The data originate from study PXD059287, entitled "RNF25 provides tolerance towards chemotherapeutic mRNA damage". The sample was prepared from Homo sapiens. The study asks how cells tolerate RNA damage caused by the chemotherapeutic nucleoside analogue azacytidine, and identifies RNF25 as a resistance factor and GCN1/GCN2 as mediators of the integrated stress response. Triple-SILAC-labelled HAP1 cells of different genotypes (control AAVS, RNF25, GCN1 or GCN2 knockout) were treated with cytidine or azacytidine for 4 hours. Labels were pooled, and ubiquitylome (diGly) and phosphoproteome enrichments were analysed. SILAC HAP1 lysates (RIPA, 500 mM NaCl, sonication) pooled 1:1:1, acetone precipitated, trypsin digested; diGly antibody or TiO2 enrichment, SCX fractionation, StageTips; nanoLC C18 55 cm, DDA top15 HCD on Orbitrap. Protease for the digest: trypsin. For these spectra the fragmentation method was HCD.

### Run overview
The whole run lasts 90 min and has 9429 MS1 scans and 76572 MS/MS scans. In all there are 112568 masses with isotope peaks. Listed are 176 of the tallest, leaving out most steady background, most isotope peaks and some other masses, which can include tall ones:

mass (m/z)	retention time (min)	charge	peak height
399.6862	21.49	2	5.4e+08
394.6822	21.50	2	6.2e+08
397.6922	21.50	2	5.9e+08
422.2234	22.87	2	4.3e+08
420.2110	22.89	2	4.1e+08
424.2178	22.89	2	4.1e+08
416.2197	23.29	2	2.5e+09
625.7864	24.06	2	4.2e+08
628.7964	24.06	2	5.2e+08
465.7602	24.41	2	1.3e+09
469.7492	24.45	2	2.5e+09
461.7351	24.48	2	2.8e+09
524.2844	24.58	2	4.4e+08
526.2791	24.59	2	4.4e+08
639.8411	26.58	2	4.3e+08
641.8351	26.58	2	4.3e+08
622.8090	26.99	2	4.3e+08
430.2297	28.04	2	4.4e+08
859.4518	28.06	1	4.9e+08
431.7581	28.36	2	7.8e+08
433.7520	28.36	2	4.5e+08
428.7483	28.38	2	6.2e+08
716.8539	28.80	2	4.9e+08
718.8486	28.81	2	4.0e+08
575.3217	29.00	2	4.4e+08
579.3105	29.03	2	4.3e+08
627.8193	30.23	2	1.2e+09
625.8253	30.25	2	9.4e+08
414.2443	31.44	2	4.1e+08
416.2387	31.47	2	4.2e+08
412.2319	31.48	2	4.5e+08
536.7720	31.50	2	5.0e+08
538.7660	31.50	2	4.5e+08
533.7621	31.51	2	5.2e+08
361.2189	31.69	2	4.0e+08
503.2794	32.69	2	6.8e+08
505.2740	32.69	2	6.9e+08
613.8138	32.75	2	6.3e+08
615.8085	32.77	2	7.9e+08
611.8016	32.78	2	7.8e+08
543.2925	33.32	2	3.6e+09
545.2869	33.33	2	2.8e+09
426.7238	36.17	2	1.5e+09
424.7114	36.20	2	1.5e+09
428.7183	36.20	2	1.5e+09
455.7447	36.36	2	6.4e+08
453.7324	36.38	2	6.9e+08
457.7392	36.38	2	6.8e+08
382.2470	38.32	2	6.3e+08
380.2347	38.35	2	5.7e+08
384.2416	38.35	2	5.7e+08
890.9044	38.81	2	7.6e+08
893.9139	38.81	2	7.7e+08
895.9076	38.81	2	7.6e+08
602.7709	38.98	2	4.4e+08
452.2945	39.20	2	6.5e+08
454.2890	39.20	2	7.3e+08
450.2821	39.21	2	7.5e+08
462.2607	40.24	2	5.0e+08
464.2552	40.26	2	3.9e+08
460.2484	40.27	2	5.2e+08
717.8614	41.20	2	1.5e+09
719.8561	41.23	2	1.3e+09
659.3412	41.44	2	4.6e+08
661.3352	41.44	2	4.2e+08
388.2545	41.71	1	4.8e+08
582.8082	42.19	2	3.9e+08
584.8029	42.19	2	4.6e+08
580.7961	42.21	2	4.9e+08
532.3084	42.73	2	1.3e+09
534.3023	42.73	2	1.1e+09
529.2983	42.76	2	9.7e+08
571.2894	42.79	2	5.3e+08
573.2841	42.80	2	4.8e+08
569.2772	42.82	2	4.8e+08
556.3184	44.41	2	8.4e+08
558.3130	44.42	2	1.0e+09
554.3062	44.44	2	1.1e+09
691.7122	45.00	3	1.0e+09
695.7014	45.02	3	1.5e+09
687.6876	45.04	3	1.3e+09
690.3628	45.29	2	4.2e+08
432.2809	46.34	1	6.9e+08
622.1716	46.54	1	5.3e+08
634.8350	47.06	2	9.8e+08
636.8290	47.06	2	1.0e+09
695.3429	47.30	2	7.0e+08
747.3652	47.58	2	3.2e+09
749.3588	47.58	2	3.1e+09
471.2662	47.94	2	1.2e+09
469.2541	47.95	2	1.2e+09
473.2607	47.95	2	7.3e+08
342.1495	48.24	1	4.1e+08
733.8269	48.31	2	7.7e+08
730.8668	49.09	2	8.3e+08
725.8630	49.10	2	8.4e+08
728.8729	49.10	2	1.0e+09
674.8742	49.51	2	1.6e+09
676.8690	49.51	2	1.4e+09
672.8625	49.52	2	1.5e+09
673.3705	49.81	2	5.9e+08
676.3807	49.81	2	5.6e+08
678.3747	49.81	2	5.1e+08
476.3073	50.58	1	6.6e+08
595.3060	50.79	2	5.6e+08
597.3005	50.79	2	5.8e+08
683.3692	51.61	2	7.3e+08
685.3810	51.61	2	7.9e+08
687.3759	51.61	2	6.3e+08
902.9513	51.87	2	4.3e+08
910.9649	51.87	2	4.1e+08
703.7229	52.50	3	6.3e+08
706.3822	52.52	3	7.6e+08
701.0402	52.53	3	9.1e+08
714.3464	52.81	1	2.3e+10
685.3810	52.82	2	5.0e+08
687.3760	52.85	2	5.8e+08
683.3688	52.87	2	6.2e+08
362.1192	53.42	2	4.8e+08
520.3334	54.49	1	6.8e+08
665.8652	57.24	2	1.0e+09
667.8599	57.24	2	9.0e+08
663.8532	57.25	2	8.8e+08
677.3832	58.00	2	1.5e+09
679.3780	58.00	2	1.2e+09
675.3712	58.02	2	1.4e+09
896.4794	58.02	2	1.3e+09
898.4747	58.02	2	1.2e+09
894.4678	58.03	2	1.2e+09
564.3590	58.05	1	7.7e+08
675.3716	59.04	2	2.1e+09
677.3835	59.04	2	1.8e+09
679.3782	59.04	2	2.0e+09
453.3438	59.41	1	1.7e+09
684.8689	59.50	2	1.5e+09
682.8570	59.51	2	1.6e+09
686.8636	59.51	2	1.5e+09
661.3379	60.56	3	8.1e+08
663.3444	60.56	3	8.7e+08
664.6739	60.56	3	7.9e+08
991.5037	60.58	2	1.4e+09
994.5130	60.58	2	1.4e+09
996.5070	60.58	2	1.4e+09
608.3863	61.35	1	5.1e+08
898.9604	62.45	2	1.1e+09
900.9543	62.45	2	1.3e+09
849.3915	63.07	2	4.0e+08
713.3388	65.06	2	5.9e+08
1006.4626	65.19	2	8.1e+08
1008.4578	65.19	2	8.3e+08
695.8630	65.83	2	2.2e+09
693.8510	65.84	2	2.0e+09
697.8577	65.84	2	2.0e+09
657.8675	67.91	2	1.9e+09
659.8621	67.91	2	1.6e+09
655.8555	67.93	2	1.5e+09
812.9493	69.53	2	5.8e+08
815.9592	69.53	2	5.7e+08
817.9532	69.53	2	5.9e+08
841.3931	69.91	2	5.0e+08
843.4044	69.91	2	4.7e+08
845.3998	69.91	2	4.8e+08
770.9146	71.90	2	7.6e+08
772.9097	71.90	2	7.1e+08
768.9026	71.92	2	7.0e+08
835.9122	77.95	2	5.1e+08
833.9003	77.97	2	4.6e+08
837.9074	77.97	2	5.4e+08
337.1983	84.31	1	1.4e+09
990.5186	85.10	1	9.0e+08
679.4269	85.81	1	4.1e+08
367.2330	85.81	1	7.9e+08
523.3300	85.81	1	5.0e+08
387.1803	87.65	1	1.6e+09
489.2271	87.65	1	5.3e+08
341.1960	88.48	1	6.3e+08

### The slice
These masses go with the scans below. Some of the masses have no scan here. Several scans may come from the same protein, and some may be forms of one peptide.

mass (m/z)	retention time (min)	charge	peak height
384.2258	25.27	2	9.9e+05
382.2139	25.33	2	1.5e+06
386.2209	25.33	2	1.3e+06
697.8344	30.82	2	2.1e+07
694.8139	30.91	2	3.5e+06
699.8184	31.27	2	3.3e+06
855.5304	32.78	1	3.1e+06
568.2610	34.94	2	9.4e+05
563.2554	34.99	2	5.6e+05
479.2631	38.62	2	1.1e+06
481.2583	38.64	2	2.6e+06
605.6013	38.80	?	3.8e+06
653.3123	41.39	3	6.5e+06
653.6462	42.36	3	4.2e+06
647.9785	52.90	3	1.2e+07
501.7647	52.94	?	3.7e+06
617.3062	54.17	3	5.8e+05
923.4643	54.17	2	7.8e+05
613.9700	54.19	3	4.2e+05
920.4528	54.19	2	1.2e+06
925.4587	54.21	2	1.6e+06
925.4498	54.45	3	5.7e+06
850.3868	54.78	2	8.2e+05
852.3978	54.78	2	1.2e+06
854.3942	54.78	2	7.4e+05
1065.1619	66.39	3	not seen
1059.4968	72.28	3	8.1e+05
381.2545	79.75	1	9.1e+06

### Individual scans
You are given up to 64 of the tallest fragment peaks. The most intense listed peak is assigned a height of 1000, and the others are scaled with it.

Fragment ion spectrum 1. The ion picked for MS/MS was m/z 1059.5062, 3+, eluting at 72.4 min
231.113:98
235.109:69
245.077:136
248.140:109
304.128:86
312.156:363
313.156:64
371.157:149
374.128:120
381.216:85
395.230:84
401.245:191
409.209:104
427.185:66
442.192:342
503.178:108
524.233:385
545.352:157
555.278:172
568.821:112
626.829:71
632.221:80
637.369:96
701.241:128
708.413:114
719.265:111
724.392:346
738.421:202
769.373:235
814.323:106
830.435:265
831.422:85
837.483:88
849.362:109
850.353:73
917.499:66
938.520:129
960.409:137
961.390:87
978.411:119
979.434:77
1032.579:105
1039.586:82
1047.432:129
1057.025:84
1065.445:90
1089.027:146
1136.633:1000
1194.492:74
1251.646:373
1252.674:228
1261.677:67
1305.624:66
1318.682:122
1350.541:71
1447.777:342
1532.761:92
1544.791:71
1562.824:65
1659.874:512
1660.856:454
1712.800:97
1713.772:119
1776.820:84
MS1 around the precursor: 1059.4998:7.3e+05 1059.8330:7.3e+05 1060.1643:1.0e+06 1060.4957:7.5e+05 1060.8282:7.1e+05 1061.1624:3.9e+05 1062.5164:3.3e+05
Fragment assignments:
395.230	y3 +TFK
637.369	y4 +K[GG]
738.421	y5 +T
837.483	y6 +V
938.520	y7 +T
1039.586	y8 +T
1136.633	y9 +P
568.821	y9 2+
1251.646	y10 +D
1447.777	y12 +PV
724.392	y12 2+
1562.824	y13 +D
1659.874	y14 +P
830.435	y14 2+
849.362	b7
978.411	b8 +E
1065.445	b9 +S
1544.791	y13-H2O
374.128	b3-NH3
503.178	b4-NH3
632.221	b5-NH3
719.265	b6-NH3
960.409	b8-H2O
961.390	b8-NH3
1047.432	b9-H2O
1194.492	b10-H2O
248.140	a2
235.109	internal SF
245.077	internal DE
312.156	internal DPV
409.209	internal PDPV
427.185	internal DPVD
524.233	internal PDPVD
Ranked matches: {"QFDEESLESFSSMPDPVDPTTVTK[GG]TFK": "highly likely"}
Protein: Pericentriolar material 1 protein (PCM1, Q15154)

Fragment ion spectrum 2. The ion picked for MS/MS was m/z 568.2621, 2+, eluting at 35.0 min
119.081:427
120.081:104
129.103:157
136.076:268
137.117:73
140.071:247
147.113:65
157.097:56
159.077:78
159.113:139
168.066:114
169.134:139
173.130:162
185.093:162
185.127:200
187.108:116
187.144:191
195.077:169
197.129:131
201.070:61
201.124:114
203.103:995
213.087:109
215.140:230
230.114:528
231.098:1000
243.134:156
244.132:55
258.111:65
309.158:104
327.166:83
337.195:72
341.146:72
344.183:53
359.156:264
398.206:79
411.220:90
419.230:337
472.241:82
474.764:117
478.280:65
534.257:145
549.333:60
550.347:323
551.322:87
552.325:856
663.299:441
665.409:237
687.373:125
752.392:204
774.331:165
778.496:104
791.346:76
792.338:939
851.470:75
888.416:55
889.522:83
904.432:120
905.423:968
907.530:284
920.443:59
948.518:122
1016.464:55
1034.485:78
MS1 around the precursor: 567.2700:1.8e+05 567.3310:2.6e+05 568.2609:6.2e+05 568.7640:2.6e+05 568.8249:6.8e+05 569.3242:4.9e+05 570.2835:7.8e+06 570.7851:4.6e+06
Fragment assignments:
185.127	y1 +R[Label:13C(6)15N(4)]
419.230	y3 +SF
534.257	y4 +D
663.299	y5 +E
792.338	y6 +E
905.423	y7 +I
1034.485	y8 +E
231.098	b2 +TE
344.183	b3 +I
774.331	y6-H2O
1016.464	y8-H2O
213.087	b2-H2O
203.103	a2
215.140	internal EI-CO
243.134	internal EI
120.081	immonium F
Ranked matches: {"TEIEEDSFR[Label:13C(6)15N(4)]": "almost certain"}
Protein: Tumor necrosis factor receptor superfamily member 11A (TNFRSF11A, Q9Y6Q6)

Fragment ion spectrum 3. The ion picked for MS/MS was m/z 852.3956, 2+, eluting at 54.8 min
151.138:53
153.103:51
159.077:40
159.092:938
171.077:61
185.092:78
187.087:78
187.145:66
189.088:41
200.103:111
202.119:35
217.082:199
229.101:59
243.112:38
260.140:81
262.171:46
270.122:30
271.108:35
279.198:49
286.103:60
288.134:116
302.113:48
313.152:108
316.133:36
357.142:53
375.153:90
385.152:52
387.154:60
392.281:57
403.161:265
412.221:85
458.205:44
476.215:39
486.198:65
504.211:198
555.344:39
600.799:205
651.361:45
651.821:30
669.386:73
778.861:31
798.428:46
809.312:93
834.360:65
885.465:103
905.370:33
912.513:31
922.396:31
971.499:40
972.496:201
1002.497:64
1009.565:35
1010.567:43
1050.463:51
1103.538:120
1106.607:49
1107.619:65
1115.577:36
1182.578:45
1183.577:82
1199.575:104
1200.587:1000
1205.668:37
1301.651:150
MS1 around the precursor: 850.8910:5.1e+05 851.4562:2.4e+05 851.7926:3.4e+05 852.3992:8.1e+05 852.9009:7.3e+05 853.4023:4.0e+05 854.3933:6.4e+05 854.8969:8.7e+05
Fragment assignments:
151.138	y1 +K[Label:2H(4)]
279.198	y2 +Q
392.281	y3 +L
555.344	y4 +Y
669.386	y5 +N
798.428	y6 +E
885.465	y7 +S
972.496	y8 +S
1103.538	y9 +M
1200.587	y10 +P
600.799	y10 2+
1301.651	y11 +T
217.082	b2 +TD
403.161	b3 +W
504.211	b4 +T
262.171	y2-NH3
1182.578	y10-H2O
1183.577	y10-NH3
385.152	b3-H2O
486.198	b4-H2O
189.088	a2
476.215	a4
229.101	internal PM
260.140	internal WT-CO
270.122	internal WT-H2O
288.134	internal WT
302.113	internal DW
316.133	internal PMS
159.092	immonium W
Ranked matches: {"TDWTPMSSENYLQK[Label:2H(4)]": "almost certain"}
Protein: Tumor necrosis factor receptor superfamily member 11A (TNFRSF11A, Q9Y6Q6)

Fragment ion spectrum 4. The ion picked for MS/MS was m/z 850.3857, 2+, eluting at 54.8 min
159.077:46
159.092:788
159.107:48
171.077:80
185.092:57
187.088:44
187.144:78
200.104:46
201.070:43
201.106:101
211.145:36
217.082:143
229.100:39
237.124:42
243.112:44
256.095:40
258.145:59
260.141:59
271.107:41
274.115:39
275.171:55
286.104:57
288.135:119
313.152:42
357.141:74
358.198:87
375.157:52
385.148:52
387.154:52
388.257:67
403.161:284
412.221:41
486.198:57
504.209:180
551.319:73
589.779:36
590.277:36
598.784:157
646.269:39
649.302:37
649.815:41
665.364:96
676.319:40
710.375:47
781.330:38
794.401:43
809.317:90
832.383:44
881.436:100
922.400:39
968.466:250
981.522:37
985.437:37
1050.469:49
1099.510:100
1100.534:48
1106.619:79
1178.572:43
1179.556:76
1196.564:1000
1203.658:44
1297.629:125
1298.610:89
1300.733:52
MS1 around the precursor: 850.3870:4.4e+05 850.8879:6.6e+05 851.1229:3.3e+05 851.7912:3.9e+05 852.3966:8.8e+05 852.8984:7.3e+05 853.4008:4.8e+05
Against scan 3, the neutral mass is about 4.02 Da lighter. Shared peaks include scan 3's b2, b3 and b4. Moved by the same mass: scan 3's y2 to 275.171, y3 to 388.257, y4 to 551.319, y5 to 665.364, y6 to 794.401.
Fragment assignments:
275.171	y2 +QK
388.257	y3 +L
551.319	y4 +Y
665.364	y5 +N
794.401	y6 +E
881.436	y7 +S
968.466	y8 +S
1099.510	y9 +M
1196.564	y10 +P
598.784	y10 2+
649.302	y11 2+ +T
217.082	b2 +TD
403.161	b3 +W
504.209	b4 +T
258.145	y2-NH3
589.779	y10-H2O 2+
590.277	y10-NH3 2+
385.148	b3-H2O
486.198	b4-H2O
201.106	internal PM-CO
229.100	internal PM
260.141	internal WT-CO
288.135	internal WT
159.092	immonium W
Ranked matches: {"TDWTPMSSENYLQK": "almost certain"}
Protein: Tumor necrosis factor receptor superfamily member 11A (TNFRSF11A, Q9Y6Q6)

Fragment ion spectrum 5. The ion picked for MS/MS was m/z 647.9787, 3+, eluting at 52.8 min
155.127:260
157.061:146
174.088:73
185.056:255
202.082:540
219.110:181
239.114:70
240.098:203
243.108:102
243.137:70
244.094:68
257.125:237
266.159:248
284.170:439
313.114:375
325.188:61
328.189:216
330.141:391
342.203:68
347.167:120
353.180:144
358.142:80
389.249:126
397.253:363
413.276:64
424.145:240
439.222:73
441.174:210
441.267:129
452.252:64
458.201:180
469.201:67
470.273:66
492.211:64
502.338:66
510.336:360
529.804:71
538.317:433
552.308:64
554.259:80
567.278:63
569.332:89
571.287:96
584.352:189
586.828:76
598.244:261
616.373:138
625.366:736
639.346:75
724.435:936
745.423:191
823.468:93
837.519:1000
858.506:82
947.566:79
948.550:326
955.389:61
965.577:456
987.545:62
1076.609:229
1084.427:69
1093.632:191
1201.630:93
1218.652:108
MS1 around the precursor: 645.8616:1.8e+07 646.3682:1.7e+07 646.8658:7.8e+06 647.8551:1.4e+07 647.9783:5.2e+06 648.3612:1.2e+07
Fragment assignments:
389.249	y2 +K[GG]K
502.338	y3 +L
616.373	y4 +N
745.423	y5 +E
858.506	y6 +I
987.545	y7 +E
469.201	b4
598.244	b5 +E
955.389	b8 +PME
1084.427	b9 +E
Ranked matches: {"DPQQEPMEEIENLK[GG]K": "about even", "DPQQEPMEEIENLKK[GG]": "about even"}
Same sequence; the site is what is uncertain.
Protein: Pericentriolar material 1 protein (PCM1, Q15154)

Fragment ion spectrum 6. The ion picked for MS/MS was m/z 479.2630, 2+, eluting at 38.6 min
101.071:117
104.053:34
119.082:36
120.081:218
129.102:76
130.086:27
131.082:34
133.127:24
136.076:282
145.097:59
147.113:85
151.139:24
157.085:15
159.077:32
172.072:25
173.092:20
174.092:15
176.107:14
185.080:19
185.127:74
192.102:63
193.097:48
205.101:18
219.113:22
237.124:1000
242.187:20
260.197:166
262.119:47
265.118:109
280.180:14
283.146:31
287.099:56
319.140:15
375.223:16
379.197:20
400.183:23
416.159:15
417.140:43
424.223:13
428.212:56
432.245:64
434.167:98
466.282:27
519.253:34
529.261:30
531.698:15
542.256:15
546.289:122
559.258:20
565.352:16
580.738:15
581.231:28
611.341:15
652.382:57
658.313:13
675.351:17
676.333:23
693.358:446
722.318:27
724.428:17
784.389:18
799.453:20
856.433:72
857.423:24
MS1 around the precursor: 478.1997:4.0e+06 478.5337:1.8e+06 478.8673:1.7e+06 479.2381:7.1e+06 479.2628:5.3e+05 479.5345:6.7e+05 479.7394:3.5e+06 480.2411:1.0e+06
Fragment assignments:
151.139	y1 +K[Label:2H(4)]
280.180	y2 +E
466.282	y4 +SV
565.352	y5 +V
652.382	y6 +S
799.453	y7 +F
159.077	b2 +TG
133.127	y1-H2O
131.082	a2
120.081	immonium F
Ranked matches: {"TGFSVSVEK[Label:2H(4)]": "highly likely"}
Protein: Pericentriolar material 1 protein (PCM1, Q15154)

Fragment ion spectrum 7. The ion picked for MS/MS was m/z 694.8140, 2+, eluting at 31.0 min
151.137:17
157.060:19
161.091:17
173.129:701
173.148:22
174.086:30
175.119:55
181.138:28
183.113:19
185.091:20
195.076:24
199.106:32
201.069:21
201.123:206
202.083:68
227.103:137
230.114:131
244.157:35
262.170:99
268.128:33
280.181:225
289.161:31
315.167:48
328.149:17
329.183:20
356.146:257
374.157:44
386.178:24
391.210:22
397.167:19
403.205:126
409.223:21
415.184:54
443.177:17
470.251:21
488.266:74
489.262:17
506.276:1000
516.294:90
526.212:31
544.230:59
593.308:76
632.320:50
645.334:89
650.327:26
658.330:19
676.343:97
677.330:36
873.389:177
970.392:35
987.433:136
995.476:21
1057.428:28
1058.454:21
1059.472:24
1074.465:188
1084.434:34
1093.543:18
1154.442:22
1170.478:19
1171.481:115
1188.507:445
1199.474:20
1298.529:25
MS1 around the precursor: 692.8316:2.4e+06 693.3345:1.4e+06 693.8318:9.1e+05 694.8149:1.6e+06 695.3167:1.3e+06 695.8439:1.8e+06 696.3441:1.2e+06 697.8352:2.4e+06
Fragment assignments:
175.119	y1 +R
289.161	y2 +N
403.205	y3 +N
516.294	y4 +I
645.334	y5 +E
873.389	y6 +C[+125.0477]
987.433	y7 +N
1074.465	y8 +S
1188.507	y9 +N
201.123	b2 +TV
315.167	b3 +N
386.178	y3-NH3
1171.481	y9-NH3
183.113	b2-H2O
173.129	a2
174.086	internal NS-CO
202.083	internal NS
Ranked matches: {"TVNSNC[+125.0477]EINNR": "highly likely"}
Protein: Pericentriolar material 1 protein (PCM1, Q15154)

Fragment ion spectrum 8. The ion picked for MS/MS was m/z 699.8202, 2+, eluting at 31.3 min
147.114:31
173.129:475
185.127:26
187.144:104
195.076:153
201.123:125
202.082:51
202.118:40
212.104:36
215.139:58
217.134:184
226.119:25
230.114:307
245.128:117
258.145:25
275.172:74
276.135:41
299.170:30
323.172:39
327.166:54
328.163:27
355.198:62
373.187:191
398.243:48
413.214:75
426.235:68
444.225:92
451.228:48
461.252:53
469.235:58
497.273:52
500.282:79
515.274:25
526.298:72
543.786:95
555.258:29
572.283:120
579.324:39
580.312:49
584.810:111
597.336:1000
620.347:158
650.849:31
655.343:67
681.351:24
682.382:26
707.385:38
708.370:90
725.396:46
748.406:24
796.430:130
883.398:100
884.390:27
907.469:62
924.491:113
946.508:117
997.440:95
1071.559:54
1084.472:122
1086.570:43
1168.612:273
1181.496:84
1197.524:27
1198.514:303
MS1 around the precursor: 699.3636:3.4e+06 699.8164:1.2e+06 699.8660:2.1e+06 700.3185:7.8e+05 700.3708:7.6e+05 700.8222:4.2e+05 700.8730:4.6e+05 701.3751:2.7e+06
Relative to scan 7, this peptide measures about 10.01 Da heavier. The peaks in common include scan 7's b2. Moved by the same mass: scan 7's y1 to 185.127, y2 to 299.170, y3 to 413.214, y4 to 526.298, y5 to 655.343.
Fragment assignments:
185.127	y1 +R[+10.0083]
299.170	y2 +N
413.214	y3 +N
526.298	y4 +I
655.343	y5 +E
883.398	y6 +C[+125.0477]
997.440	y7 +N
1084.472	y8 +S
1198.514	y9 +N
201.123	b2 +TV
1181.496	y9-NH3
173.129	a2
Ranked matches: {"TVNSNC[+125.0477]EINNR[+10.0083]": "highly likely"}
Protein: Pericentriolar material 1 protein (PCM1, Q15154)

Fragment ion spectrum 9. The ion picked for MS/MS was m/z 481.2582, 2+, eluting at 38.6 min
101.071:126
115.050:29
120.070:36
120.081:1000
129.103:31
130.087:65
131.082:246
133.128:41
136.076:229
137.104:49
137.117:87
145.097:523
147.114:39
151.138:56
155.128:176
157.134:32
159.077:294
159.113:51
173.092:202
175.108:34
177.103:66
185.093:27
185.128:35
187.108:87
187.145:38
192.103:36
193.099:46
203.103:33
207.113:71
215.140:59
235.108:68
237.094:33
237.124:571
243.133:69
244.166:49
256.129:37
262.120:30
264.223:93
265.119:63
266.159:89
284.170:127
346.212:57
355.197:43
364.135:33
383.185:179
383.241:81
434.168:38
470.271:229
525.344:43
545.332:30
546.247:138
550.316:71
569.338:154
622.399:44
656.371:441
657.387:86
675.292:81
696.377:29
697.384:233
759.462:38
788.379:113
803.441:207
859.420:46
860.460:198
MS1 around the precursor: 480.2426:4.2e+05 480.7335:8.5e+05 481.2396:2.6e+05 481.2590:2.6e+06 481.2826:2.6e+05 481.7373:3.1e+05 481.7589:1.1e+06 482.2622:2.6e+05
Compared with scan 6, this peptide measures about 3.99 Da heavier. The peaks in common include scan 6's b2. Shifted by that mass: that scan's y1 to 155.128, y2 to 284.170, y4 to 470.271, y5 to 569.338, y6 to 656.371.
Fragment assignments:
155.128	y1 +K[Label:13C(6)15N(2)]
284.170	y2 +E
383.241	y3 +V
470.271	y4 +S
569.338	y5 +V
656.371	y6 +S
803.441	y7 +F
860.460	y8 +G
159.077	b2 +TG
137.117	y1-H2O
266.159	y2-H2O
131.082	a2
159.113	internal SV-CO
187.108	internal SV
207.113	internal FS-CO
235.108	internal FS
120.081	immonium F
Ranked matches: {"TGFSVSVEK[Label:13C(6)15N(2)]": "almost certain"}
Protein: Pericentriolar material 1 protein (PCM1, Q15154)

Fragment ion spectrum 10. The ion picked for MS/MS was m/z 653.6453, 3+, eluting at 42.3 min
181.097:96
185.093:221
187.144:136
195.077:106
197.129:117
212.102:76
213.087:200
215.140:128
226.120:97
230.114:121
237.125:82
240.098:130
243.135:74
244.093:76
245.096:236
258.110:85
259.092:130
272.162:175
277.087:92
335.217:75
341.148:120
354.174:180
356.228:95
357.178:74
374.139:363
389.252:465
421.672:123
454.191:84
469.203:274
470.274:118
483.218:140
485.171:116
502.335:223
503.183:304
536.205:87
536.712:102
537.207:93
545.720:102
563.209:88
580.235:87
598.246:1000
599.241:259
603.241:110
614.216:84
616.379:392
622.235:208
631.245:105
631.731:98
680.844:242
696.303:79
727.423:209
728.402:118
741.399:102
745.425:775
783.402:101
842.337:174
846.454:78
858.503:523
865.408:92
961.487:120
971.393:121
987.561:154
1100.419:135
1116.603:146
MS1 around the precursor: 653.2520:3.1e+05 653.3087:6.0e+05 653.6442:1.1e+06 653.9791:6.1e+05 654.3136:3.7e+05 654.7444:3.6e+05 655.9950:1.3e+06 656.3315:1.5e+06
Fragment assignments:
389.252	y2 +K[GG]K
502.335	y3 +L
616.379	y4 +N
745.425	y5 +E
858.503	y6 +I
987.561	y7 +E
1116.603	y8 +E
680.844	y10 2+ +PM[Oxidation]
213.087	b2 +DP
341.148	b3 +Q
469.203	b4 +Q
598.246	b5 +E
842.337	b7 +PM[Oxidation]
971.393	b8 +E
1100.419	b9 +E
727.423	y5-H2O
728.402	y5-NH3
195.077	b2-H2O
580.235	b5-H2O
185.093	a2
215.140	internal EI-CO
226.120	internal PQ
230.114	internal QE-CO
240.098	internal QE-H2O
243.135	internal EI
244.093	internal EN
245.096	internal PM[Oxidation]
258.110	internal QE
259.092	internal EE
277.087	internal M[Oxidation]E
356.228	internal LK[GG]
357.178	internal IEN
374.139	internal EPM[Oxidation]
470.274	internal NLK[GG]
483.218	internal PQQE
503.183	internal EPM[Oxidation]E
Ranked matches: {"DPQQEPM[Oxidation]EEIENLK[GG]K picked at isotope +1": "almost certain"}
Protein: Pericentriolar material 1 protein (PCM1, Q15154)

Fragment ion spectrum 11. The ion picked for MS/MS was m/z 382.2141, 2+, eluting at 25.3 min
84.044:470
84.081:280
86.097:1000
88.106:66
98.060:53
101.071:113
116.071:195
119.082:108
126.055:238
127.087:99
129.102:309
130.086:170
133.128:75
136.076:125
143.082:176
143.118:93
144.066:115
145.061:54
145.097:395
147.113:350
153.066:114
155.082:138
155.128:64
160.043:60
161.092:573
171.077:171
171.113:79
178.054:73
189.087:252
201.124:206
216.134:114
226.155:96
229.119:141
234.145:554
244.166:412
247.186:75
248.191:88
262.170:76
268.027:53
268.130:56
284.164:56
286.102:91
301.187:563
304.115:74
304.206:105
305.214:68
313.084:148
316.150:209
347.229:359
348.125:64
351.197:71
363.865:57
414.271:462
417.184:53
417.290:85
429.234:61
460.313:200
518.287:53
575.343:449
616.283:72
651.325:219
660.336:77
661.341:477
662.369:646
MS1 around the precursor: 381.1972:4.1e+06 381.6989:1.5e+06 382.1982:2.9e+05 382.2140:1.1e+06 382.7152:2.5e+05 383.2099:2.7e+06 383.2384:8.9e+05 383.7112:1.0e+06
Fragment assignments:
147.113	y1 +K
234.145	y2 +S
347.229	y3 +L
460.313	y4 +I
575.343	y5 +D
662.369	y6 +S
189.087	b2 +TS
304.115	b3 +D
129.102	y1-H2O
130.086	y1-NH3
216.134	y2-H2O
171.077	b2-H2O
286.102	b3-H2O
161.092	a2
316.150	internal SDI
429.234	internal SDIL
84.081	immonium K-NH3
86.097	immonium L/I
Ranked matches: {"TSDILSK": "almost certain"}
Protein: DNA repair and recombination protein RAD54-like (RAD54L, Q92698)

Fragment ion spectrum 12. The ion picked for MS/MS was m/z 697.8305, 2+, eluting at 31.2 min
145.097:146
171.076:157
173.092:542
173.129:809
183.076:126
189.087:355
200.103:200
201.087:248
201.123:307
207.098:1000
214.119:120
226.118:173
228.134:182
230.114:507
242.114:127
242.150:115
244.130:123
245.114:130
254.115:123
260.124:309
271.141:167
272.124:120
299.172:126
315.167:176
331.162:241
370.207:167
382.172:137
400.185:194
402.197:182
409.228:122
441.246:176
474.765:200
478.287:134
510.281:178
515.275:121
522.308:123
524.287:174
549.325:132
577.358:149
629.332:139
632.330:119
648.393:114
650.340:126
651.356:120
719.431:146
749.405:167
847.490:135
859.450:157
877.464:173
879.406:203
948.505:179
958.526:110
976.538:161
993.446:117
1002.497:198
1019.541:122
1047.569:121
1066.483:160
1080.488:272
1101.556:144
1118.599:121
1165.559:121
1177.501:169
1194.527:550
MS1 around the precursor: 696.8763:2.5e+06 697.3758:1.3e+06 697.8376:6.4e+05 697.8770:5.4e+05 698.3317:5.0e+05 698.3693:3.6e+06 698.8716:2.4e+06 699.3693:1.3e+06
Relative to scan 7, the neutral mass is about 6.03 Da heavier. Recurring here: that scan's b2 and b3. Moved by the same mass: that scan's y3 to 409.228, y5 to 651.356, y6 to 879.406, y7 to 993.446, y8 to 1080.488.
Fragment assignments:
409.228	y3 +NNR[+6.0201]
522.308	y4 +I
651.356	y5 +E
879.406	y6 +C[+125.0477]
993.446	y7 +N
1080.488	y8 +S
1194.527	y9 +N
201.123	b2 +TV
315.167	b3 +N
402.197	b4 +S
1177.501	y9-NH3
173.129	a2
Ranked matches: {"TVNSNC[+125.0477]EINNR[+6.0201]": "highly likely"}
Protein: Pericentriolar material 1 protein (PCM1, Q15154)

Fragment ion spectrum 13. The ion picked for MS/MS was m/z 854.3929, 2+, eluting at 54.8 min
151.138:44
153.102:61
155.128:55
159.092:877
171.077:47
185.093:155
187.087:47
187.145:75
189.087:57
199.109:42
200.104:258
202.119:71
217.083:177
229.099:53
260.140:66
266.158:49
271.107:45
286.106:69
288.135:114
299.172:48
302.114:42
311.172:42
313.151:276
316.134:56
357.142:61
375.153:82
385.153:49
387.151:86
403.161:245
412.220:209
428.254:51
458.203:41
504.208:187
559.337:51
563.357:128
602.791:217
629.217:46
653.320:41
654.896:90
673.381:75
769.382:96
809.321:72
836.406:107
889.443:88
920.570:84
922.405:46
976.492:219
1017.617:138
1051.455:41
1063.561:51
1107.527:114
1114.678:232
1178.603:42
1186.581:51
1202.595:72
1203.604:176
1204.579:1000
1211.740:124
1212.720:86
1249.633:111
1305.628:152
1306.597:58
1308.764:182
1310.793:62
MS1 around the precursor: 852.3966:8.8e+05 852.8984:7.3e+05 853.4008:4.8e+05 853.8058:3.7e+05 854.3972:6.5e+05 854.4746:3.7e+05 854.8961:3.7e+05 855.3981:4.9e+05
Compared with scan 4, the neutral mass is about 8.01 Da heavier. Shared peaks include scan 4's b2, b3 and b4. Moved by the same mass: that scan's y4 to 559.337, y5 to 673.381, y7 to 889.443, y8 to 976.492, y9 to 1107.527.
Fragment assignments:
155.128	y1 +K[Label:13C(6)15N(2)]
559.337	y4 +YLQ
673.381	y5 +N
889.443	y7 +SE
976.492	y8 +S
1107.527	y9 +M
1204.579	y10 +P
602.791	y10 2+
1305.628	y11 +T
653.320	y11 2+
217.083	b2 +TD
403.161	b3 +W
504.208	b4 +T
266.158	y2-NH3
1186.581	y10-H2O
385.153	b3-H2O
189.087	a2
199.109	internal TP
260.140	internal WT-CO
288.135	internal WT
302.114	internal DW
316.134	internal PMS
159.092	immonium W
Ranked matches: {"TDWTPMSSENYLQK[Label:13C(6)15N(2)]": "almost certain"}
Protein: Tumor necrosis factor receptor superfamily member 11A (TNFRSF11A, Q9Y6Q6)

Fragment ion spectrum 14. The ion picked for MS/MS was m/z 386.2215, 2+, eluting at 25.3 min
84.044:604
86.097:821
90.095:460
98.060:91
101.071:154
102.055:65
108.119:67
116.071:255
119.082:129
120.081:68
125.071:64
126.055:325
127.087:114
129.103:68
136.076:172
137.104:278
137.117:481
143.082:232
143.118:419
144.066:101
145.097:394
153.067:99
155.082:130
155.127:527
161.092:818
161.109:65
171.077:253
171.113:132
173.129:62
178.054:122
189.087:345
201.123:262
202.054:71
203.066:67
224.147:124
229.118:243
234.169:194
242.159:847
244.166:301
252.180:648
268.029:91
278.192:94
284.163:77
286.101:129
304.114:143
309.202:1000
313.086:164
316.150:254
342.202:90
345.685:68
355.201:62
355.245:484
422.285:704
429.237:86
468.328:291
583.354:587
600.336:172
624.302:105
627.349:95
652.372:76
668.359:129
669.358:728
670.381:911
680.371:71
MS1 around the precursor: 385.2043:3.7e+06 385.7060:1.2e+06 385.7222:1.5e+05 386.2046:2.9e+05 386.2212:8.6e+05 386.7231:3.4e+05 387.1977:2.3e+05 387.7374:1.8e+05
Relative to scan 11, the neutral mass is about 8.01 Da heavier. Recurring here: that scan's b2 and b3. Shifted by that mass: that scan's y1 to 155.127, y2 to 242.159, y3 to 355.245, y4 to 468.328, y5 to 583.354.
Fragment assignments:
155.127	y1 +K[Label:13C(6)15N(2)]
242.159	y2 +S
355.245	y3 +L
468.328	y4 +I
583.354	y5 +D
670.381	y6 +S
189.087	b2 +TS
304.114	b3 +D
137.117	y1-H2O
224.147	y2-H2O
652.372	y6-H2O
171.077	b2-H2O
286.101	b3-H2O
161.092	a2
316.150	internal SDI
342.202	internal DIL
429.237	internal SDIL
86.097	immonium L/I
Ranked matches: {"TSDILSK[Label:13C(6)15N(2)]": "almost certain"}
Protein: DNA repair and recombination protein RAD54-like (RAD54L, Q92698)

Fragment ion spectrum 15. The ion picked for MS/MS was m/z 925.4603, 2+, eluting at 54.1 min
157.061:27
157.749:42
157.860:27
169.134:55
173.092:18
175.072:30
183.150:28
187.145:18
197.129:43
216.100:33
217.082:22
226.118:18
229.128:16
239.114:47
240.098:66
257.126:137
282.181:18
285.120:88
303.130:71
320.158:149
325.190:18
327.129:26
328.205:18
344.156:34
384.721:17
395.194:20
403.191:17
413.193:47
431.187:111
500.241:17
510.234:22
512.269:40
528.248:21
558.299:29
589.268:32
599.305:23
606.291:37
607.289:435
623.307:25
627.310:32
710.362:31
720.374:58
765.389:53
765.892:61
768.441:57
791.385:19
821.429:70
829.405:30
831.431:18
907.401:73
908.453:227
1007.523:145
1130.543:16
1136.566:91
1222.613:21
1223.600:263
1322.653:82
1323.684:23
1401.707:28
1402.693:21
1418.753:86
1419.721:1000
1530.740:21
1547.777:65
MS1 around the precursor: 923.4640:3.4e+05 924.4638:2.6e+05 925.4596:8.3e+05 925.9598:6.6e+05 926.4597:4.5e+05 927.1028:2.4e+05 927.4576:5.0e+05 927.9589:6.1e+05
Fragment assignments:
282.181	y2 +PR[+10.0083]
510.234	y3 +C[+125.0477]
607.289	y4 +P
720.374	y5 +I
821.429	y6 +T
908.453	y7 +S
1007.523	y8 +V
1136.566	y9 +E
1223.600	y10 +S
1419.721	y12 +PV
710.362	y12 2+
1547.777	y13 +Q
175.072	b2 +SS
303.130	b3 +Q
431.187	b4 +Q
528.248	b5 +P
627.310	b6 +V
1130.543	b11
1401.707	y12-H2O
1402.693	y12-NH3
1530.740	y13-NH3
765.389	y13-H2O 2+
157.061	b2-H2O
285.120	b3-H2O
403.191	a4
169.134	internal PV-CO
197.129	internal PV
216.100	internal SQ
217.082	internal SE
226.118	internal QP
229.128	internal QQ-CO
257.126	internal QQ
325.190	internal QPV
344.156	internal SQQ
512.269	internal PVSEV
599.305	internal PVSEVS
765.892	y13-H2O 2+ isotope
Ranked matches: {"SSQQPVSEVSTIPC[+125.0477]PR[+10.0083]": "highly likely"}
Protein: Pericentriolar material 1 protein (PCM1, Q15154)

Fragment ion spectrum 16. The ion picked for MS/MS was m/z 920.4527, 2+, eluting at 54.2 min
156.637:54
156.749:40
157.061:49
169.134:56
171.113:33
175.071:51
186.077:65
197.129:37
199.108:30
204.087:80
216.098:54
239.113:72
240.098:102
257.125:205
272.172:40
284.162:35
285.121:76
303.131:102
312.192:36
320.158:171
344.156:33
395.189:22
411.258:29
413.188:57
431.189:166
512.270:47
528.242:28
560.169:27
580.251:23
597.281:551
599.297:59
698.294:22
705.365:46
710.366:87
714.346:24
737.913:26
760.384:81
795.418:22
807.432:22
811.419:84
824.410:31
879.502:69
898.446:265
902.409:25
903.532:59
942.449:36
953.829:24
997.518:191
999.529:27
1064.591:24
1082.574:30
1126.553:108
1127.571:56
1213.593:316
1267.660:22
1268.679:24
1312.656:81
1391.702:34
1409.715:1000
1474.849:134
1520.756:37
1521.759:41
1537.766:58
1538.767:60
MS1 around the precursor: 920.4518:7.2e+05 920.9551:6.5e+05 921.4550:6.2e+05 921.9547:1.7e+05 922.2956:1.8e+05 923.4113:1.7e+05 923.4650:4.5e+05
Against scan 15, the neutral mass is about 10.02 Da lighter. The peaks in common include scan 15's b2, b3, b4 and b5. Moved by the same mass: that scan's y2 to 272.172, y4 to 597.281, y5 to 710.366, y6 to 811.419, y7 to 898.446.
Fragment assignments:
272.172	y2 +PR
597.281	y4 +PC[+125.0477]
710.366	y5 +I
811.419	y6 +T
898.446	y7 +S
997.518	y8 +V
1126.553	y9 +E
1213.593	y10 +S
1312.656	y11 +V
1409.715	y12 +P
705.365	y12 2+
1537.766	y13 +Q
175.071	b2 +SS
303.131	b3 +Q
431.189	b4 +Q
528.242	b5 +P
714.346	b7 +VS
942.449	b9 +EV
580.251	y4-NH3
1391.702	y12-H2O
1520.756	y13-NH3
760.384	y13-H2O 2+
824.410	y14-H2O 2+
157.061	b2-H2O
285.121	b3-H2O
169.134	internal PV-CO
197.129	internal PV
216.098	internal SQ
257.125	internal QQ
284.162	internal PVS
312.192	internal TIP
344.156	internal SQQ
512.270	internal PVSEV
1521.759	y13-NH3 isotope
1538.767	y13 isotope
Ranked matches: {"SSQQPVSEVSTIPC[+125.0477]PR": "highly likely"}
Protein: Pericentriolar material 1 protein (PCM1, Q15154)

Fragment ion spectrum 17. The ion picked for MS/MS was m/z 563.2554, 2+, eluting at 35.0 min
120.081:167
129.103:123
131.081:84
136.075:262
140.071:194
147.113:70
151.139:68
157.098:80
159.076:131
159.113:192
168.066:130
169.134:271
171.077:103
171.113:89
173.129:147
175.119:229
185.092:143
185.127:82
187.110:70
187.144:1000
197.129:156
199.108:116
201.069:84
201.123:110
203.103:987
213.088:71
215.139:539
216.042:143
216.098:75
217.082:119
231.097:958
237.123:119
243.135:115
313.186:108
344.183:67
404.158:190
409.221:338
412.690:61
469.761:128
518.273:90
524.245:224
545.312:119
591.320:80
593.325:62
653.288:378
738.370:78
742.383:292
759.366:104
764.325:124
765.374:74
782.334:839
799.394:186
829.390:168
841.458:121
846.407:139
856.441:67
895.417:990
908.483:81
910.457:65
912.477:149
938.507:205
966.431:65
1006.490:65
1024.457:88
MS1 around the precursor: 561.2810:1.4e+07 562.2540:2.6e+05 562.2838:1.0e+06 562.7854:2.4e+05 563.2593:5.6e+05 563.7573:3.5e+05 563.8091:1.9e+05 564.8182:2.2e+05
Relative to scan 2, this peptide measures about 10.01 Da lighter. The peaks in common include scan 2's b2 and b3. Moved by the same mass: that scan's y1 to 175.119, y3 to 409.221, y4 to 524.245, y5 to 653.288, y6 to 782.334.
Fragment assignments:
175.119	y1 +R
409.221	y3 +SF
524.245	y4 +D
653.288	y5 +E
782.334	y6 +E
895.417	y7 +I
1024.457	y8 +E
231.097	b2 +TE
344.183	b3 +I
764.325	y6-H2O
213.088	b2-H2O
203.103	a2
215.139	internal EI-CO
243.135	internal EI
120.081	immonium F
Ranked matches: {"TEIEEDSFR": "almost certain"}
Protein: Tumor necrosis factor receptor superfamily member 11A (TNFRSF11A, Q9Y6Q6)

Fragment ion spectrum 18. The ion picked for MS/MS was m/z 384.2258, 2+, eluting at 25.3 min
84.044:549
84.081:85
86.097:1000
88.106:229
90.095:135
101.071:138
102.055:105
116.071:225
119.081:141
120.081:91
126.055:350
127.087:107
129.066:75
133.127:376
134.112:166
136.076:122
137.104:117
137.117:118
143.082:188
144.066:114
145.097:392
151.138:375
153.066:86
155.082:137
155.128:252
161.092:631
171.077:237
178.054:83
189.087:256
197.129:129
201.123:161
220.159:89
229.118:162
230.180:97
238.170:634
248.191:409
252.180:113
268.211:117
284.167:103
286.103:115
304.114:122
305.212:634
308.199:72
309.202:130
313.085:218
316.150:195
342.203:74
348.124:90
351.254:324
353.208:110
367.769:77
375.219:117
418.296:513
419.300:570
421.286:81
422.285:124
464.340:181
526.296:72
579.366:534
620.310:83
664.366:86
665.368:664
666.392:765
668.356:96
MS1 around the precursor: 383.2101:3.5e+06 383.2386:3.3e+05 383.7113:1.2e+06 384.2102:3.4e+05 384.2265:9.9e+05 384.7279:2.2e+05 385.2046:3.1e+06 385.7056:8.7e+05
Compared with scan 11, the neutral mass is about 4.02 Da heavier. The peaks in common include scan 11's b2 and b3. Moved by the same mass: that scan's y1 to 151.138, y2 to 238.170, y3 to 351.254, y4 to 464.340, y5 to 579.366.
Fragment assignments:
151.138	y1 +K[Label:2H(4)]
238.170	y2 +S
351.254	y3 +L
464.340	y4 +I
579.366	y5 +D
666.392	y6 +S
189.087	b2 +TS
304.114	b3 +D
133.127	y1-H2O
134.112	y1-NH3
220.159	y2-H2O
171.077	b2-H2O
286.103	b3-H2O
161.092	a2
375.219	precursor-H2O 2+
316.150	internal SDI
342.203	internal DIL
86.097	immonium L/I
Ranked matches: {"TSDILSK[Label:2H(4)]": "almost certain"}
Protein: DNA repair and recombination protein RAD54-like (RAD54L, Q92698)

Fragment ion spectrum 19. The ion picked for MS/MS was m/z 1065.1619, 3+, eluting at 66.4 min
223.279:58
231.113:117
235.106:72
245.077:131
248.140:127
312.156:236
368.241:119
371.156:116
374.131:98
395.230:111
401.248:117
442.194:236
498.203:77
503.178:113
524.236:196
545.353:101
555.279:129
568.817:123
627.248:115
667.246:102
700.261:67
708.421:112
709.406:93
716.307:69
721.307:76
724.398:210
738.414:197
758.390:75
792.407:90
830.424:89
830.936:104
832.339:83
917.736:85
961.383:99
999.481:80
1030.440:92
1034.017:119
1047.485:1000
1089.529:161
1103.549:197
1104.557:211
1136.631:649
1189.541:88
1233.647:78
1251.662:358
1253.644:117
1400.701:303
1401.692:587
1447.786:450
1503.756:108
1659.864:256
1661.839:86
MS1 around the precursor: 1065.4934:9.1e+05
Fragment assignments:
395.230	y3 +TFK
738.414	y5 +TK[GG]
1136.631	y9
568.817	y9 2+
1251.662	y10 +D
1447.786	y12 +PV
724.398	y12 2+
1659.864	y14 +PD
830.424	y14 2+
1233.647	y10-H2O
374.131	b3-NH3
503.178	b4-NH3
832.339	b7-NH3
961.383	b8-NH3
248.140	a2
312.156	internal DPV
524.236	internal PDPVD
Ranked matches: {"QFDEESLESFSSM[Oxidation]PDPVDPTTVTK[GG]TFK picked at isotope +1": "about even"}
Protein: Pericentriolar material 1 protein (PCM1, Q15154), if the peptide is right

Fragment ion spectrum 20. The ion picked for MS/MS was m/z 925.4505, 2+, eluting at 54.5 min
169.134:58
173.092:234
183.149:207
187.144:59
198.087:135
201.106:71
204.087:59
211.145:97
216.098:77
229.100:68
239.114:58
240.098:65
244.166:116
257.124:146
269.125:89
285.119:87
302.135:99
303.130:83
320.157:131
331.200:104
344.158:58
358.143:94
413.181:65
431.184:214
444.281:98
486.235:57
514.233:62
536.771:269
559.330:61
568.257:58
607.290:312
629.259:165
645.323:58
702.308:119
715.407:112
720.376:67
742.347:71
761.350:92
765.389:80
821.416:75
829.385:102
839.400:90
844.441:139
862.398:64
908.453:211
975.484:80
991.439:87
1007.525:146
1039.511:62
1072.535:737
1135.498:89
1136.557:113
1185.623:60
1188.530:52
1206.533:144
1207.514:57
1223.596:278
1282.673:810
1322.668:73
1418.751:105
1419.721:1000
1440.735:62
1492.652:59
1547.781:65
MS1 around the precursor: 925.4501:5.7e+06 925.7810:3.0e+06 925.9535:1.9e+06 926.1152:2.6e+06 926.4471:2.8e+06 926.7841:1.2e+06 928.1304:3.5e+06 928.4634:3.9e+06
The same precursor as scan 15 and at about the same time. The peaks in common include that scan's y5, y6, y7, y8, y9, y10, y12 and y13.
Fragment assignments:
607.290	y4
720.376	y5 +I
821.416	y6 +T
908.453	y7 +S
1007.525	y8 +V
1136.557	y9 +E
1223.596	y10 +S
1322.668	y11 +V
1419.721	y12 +P
1547.781	y13 +Q
303.130	b3 +SSQ
431.184	b4 +Q
765.389	y13-H2O 2+
285.119	b3-H2O
413.181	b4-H2O
344.158	internal SQQ
Ranked matches: {"SSQQPVSEVSTIPC[+125.0477]PR[+10.0083]": "highly likely"}
Protein: Pericentriolar material 1 protein (PCM1, Q15154)

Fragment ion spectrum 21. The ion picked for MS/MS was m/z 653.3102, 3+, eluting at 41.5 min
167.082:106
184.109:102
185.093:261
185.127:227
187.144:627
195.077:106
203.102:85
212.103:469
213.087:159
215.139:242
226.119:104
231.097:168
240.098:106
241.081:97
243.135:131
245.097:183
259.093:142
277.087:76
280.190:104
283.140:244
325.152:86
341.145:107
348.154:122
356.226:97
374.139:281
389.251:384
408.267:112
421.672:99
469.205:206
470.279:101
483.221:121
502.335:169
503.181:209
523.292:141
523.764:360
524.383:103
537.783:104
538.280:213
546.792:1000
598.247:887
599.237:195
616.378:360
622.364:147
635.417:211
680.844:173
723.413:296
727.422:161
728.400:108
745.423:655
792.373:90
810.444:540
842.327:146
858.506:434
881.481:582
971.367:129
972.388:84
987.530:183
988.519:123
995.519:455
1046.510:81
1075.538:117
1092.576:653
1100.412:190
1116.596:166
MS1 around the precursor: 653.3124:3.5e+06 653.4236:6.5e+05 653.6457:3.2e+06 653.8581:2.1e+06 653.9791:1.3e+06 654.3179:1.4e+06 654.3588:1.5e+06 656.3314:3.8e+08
Fragment assignments:
389.251	y2 +K[GG]K
502.335	y3 +L
616.378	y4 +N
745.423	y5 +E
858.506	y6 +I
1116.596	y8 +EE
680.844	y10 2+ +PM[Oxidation]
213.087	b2 +DP
341.145	b3 +Q
469.205	b4 +Q
598.247	b5 +E
842.327	b7 +PM[Oxidation]
1100.412	b9 +EE
728.400	y5-NH3
195.077	b2-H2O
185.093	a2
374.139	internal EPM[Oxidation]
483.221	internal PQQE
503.181	internal EPM[Oxidation]E
Ranked matches: {"DPQQEPM[Oxidation]EEIENLK[GG]K": "highly likely", "DPQQEPM[Oxidation]EEIENLKK[GG]": "less likely"}
Same sequence; the site is what is uncertain.
Protein: Pericentriolar material 1 protein (PCM1, Q15154)

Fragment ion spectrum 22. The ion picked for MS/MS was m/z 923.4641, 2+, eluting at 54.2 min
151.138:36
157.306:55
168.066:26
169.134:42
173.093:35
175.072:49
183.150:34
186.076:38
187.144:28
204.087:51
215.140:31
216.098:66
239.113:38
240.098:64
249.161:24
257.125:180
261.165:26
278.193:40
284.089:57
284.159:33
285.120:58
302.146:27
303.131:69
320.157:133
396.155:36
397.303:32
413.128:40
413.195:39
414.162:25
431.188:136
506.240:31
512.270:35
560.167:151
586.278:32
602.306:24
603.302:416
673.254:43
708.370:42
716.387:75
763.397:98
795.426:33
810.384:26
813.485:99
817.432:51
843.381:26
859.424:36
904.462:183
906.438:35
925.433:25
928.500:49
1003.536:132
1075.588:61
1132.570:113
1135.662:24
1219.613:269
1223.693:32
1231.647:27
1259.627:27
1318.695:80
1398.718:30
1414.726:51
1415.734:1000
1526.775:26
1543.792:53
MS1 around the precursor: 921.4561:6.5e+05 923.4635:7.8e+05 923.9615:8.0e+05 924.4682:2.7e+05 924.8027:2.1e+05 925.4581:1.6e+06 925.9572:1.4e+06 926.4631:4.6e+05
Relative to scan 16, this peptide measures about 6.02 Da heavier. The peaks in common include scan 16's b2, b3 and b4. Shifted by that mass: scan 16's y2 to 278.193, y4 to 603.302, y5 to 716.387, y6 to 817.432, y7 to 904.462.
Fragment assignments:
278.193	y2 +PR[+6.0201]
603.302	y4 +PC[+125.0477]
716.387	y5 +I
817.432	y6 +T
904.462	y7 +S
1003.536	y8 +V
1132.570	y9 +E
1219.613	y10 +S
1415.734	y12 +PV
708.370	y12 2+
1543.792	y13 +Q
175.072	b2 +SS
303.131	b3 +Q
431.188	b4 +Q
843.381	b8
261.165	y2-NH3
586.278	y4-NH3
1398.718	y12-NH3
1526.775	y13-NH3
763.397	y13-H2O 2+
285.120	b3-H2O
414.162	b4-NH3
925.433	b9-NH3
187.144	internal TI-CO
215.140	internal TI
216.098	internal SQ
257.125	internal QQ
284.159	internal PVS
512.270	internal PVSEV
Ranked matches: {"SSQQPVSEVSTIPC[+125.0477]PR[+6.0201]": "highly likely"}
Protein: Pericentriolar material 1 protein (PCM1, Q15154)

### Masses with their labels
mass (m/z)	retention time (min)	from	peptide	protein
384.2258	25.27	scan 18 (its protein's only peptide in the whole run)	TSDILSK[Label:2H(4)]	RAD54L (rests on one peptide)
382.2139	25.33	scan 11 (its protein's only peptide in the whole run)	TSDILSK	RAD54L (rests on one peptide)
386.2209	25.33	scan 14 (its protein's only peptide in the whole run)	TSDILSK[Label:13C(6)15N(2)]	RAD54L (rests on one peptide)
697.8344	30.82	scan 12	TVNSNC[+125.0477]EINNR[+6.0201]	PCM1
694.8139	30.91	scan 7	TVNSNC[+125.0477]EINNR	PCM1
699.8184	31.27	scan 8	TVNSNC[+125.0477]EINNR[+10.0083]	PCM1
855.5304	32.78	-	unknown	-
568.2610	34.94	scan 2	TEIEEDSFR[Label:13C(6)15N(4)]	TNFRSF11A
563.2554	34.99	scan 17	TEIEEDSFR	TNFRSF11A
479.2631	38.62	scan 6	TGFSVSVEK[Label:2H(4)]	PCM1
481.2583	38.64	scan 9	TGFSVSVEK[Label:13C(6)15N(2)]	PCM1
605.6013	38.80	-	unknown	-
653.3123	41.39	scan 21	DPQQEPM[Oxidation]EEIENLK[GG]K (site uncertain)	PCM1
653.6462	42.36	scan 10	DPQQEPM[Oxidation]EEIENLK[GG]K picked at isotope +1	PCM1
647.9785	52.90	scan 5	DPQQEPMEEIENLK[GG]K (site uncertain)	PCM1
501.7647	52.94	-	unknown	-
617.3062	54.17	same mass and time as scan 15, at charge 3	SSQQPVSEVSTIPC[+125.0477]PR[+10.0083]	PCM1
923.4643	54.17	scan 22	SSQQPVSEVSTIPC[+125.0477]PR[+6.0201]	PCM1
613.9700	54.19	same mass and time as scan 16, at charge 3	SSQQPVSEVSTIPC[+125.0477]PR	PCM1
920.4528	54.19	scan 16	SSQQPVSEVSTIPC[+125.0477]PR	PCM1
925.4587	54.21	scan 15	SSQQPVSEVSTIPC[+125.0477]PR[+10.0083]	PCM1
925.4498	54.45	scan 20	SSQQPVSEVSTIPC[+125.0477]PR[+10.0083]	PCM1
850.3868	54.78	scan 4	TDWTPMSSENYLQK	TNFRSF11A
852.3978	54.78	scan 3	TDWTPMSSENYLQK[Label:2H(4)]	TNFRSF11A
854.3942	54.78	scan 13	TDWTPMSSENYLQK[Label:13C(6)15N(2)]	TNFRSF11A
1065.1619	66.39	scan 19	QFDEESLESFSSM[Oxidation]PDPVDPTTVTK[GG]TFK picked at isotope +1 (uncertain)	PCM1, if the peptide is right
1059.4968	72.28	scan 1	QFDEESLESFSSMPDPVDPTTVTK[GG]TFK	PCM1
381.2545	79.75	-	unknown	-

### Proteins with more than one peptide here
- Scans 1, 5, 6, 7, 8, 9, 10, 12, 15, 16, 20, 21 and 22: 5 peptides of Pericentriolar material 1 protein (PCM1, Q15154). These scans cover residues 264-278, 577-587, 1226-1234, 1252-1278 and 1572-1587 of its 2024 residues. Scan 19 may belong here too.
- Scans 2, 3, 4, 13 and 17: 2 peptides of Tumor necrosis factor receptor superfamily member 11A (TNFRSF11A, Q9Y6Q6). These scans cover residues 333-341 and 411-424 of its 616 residues.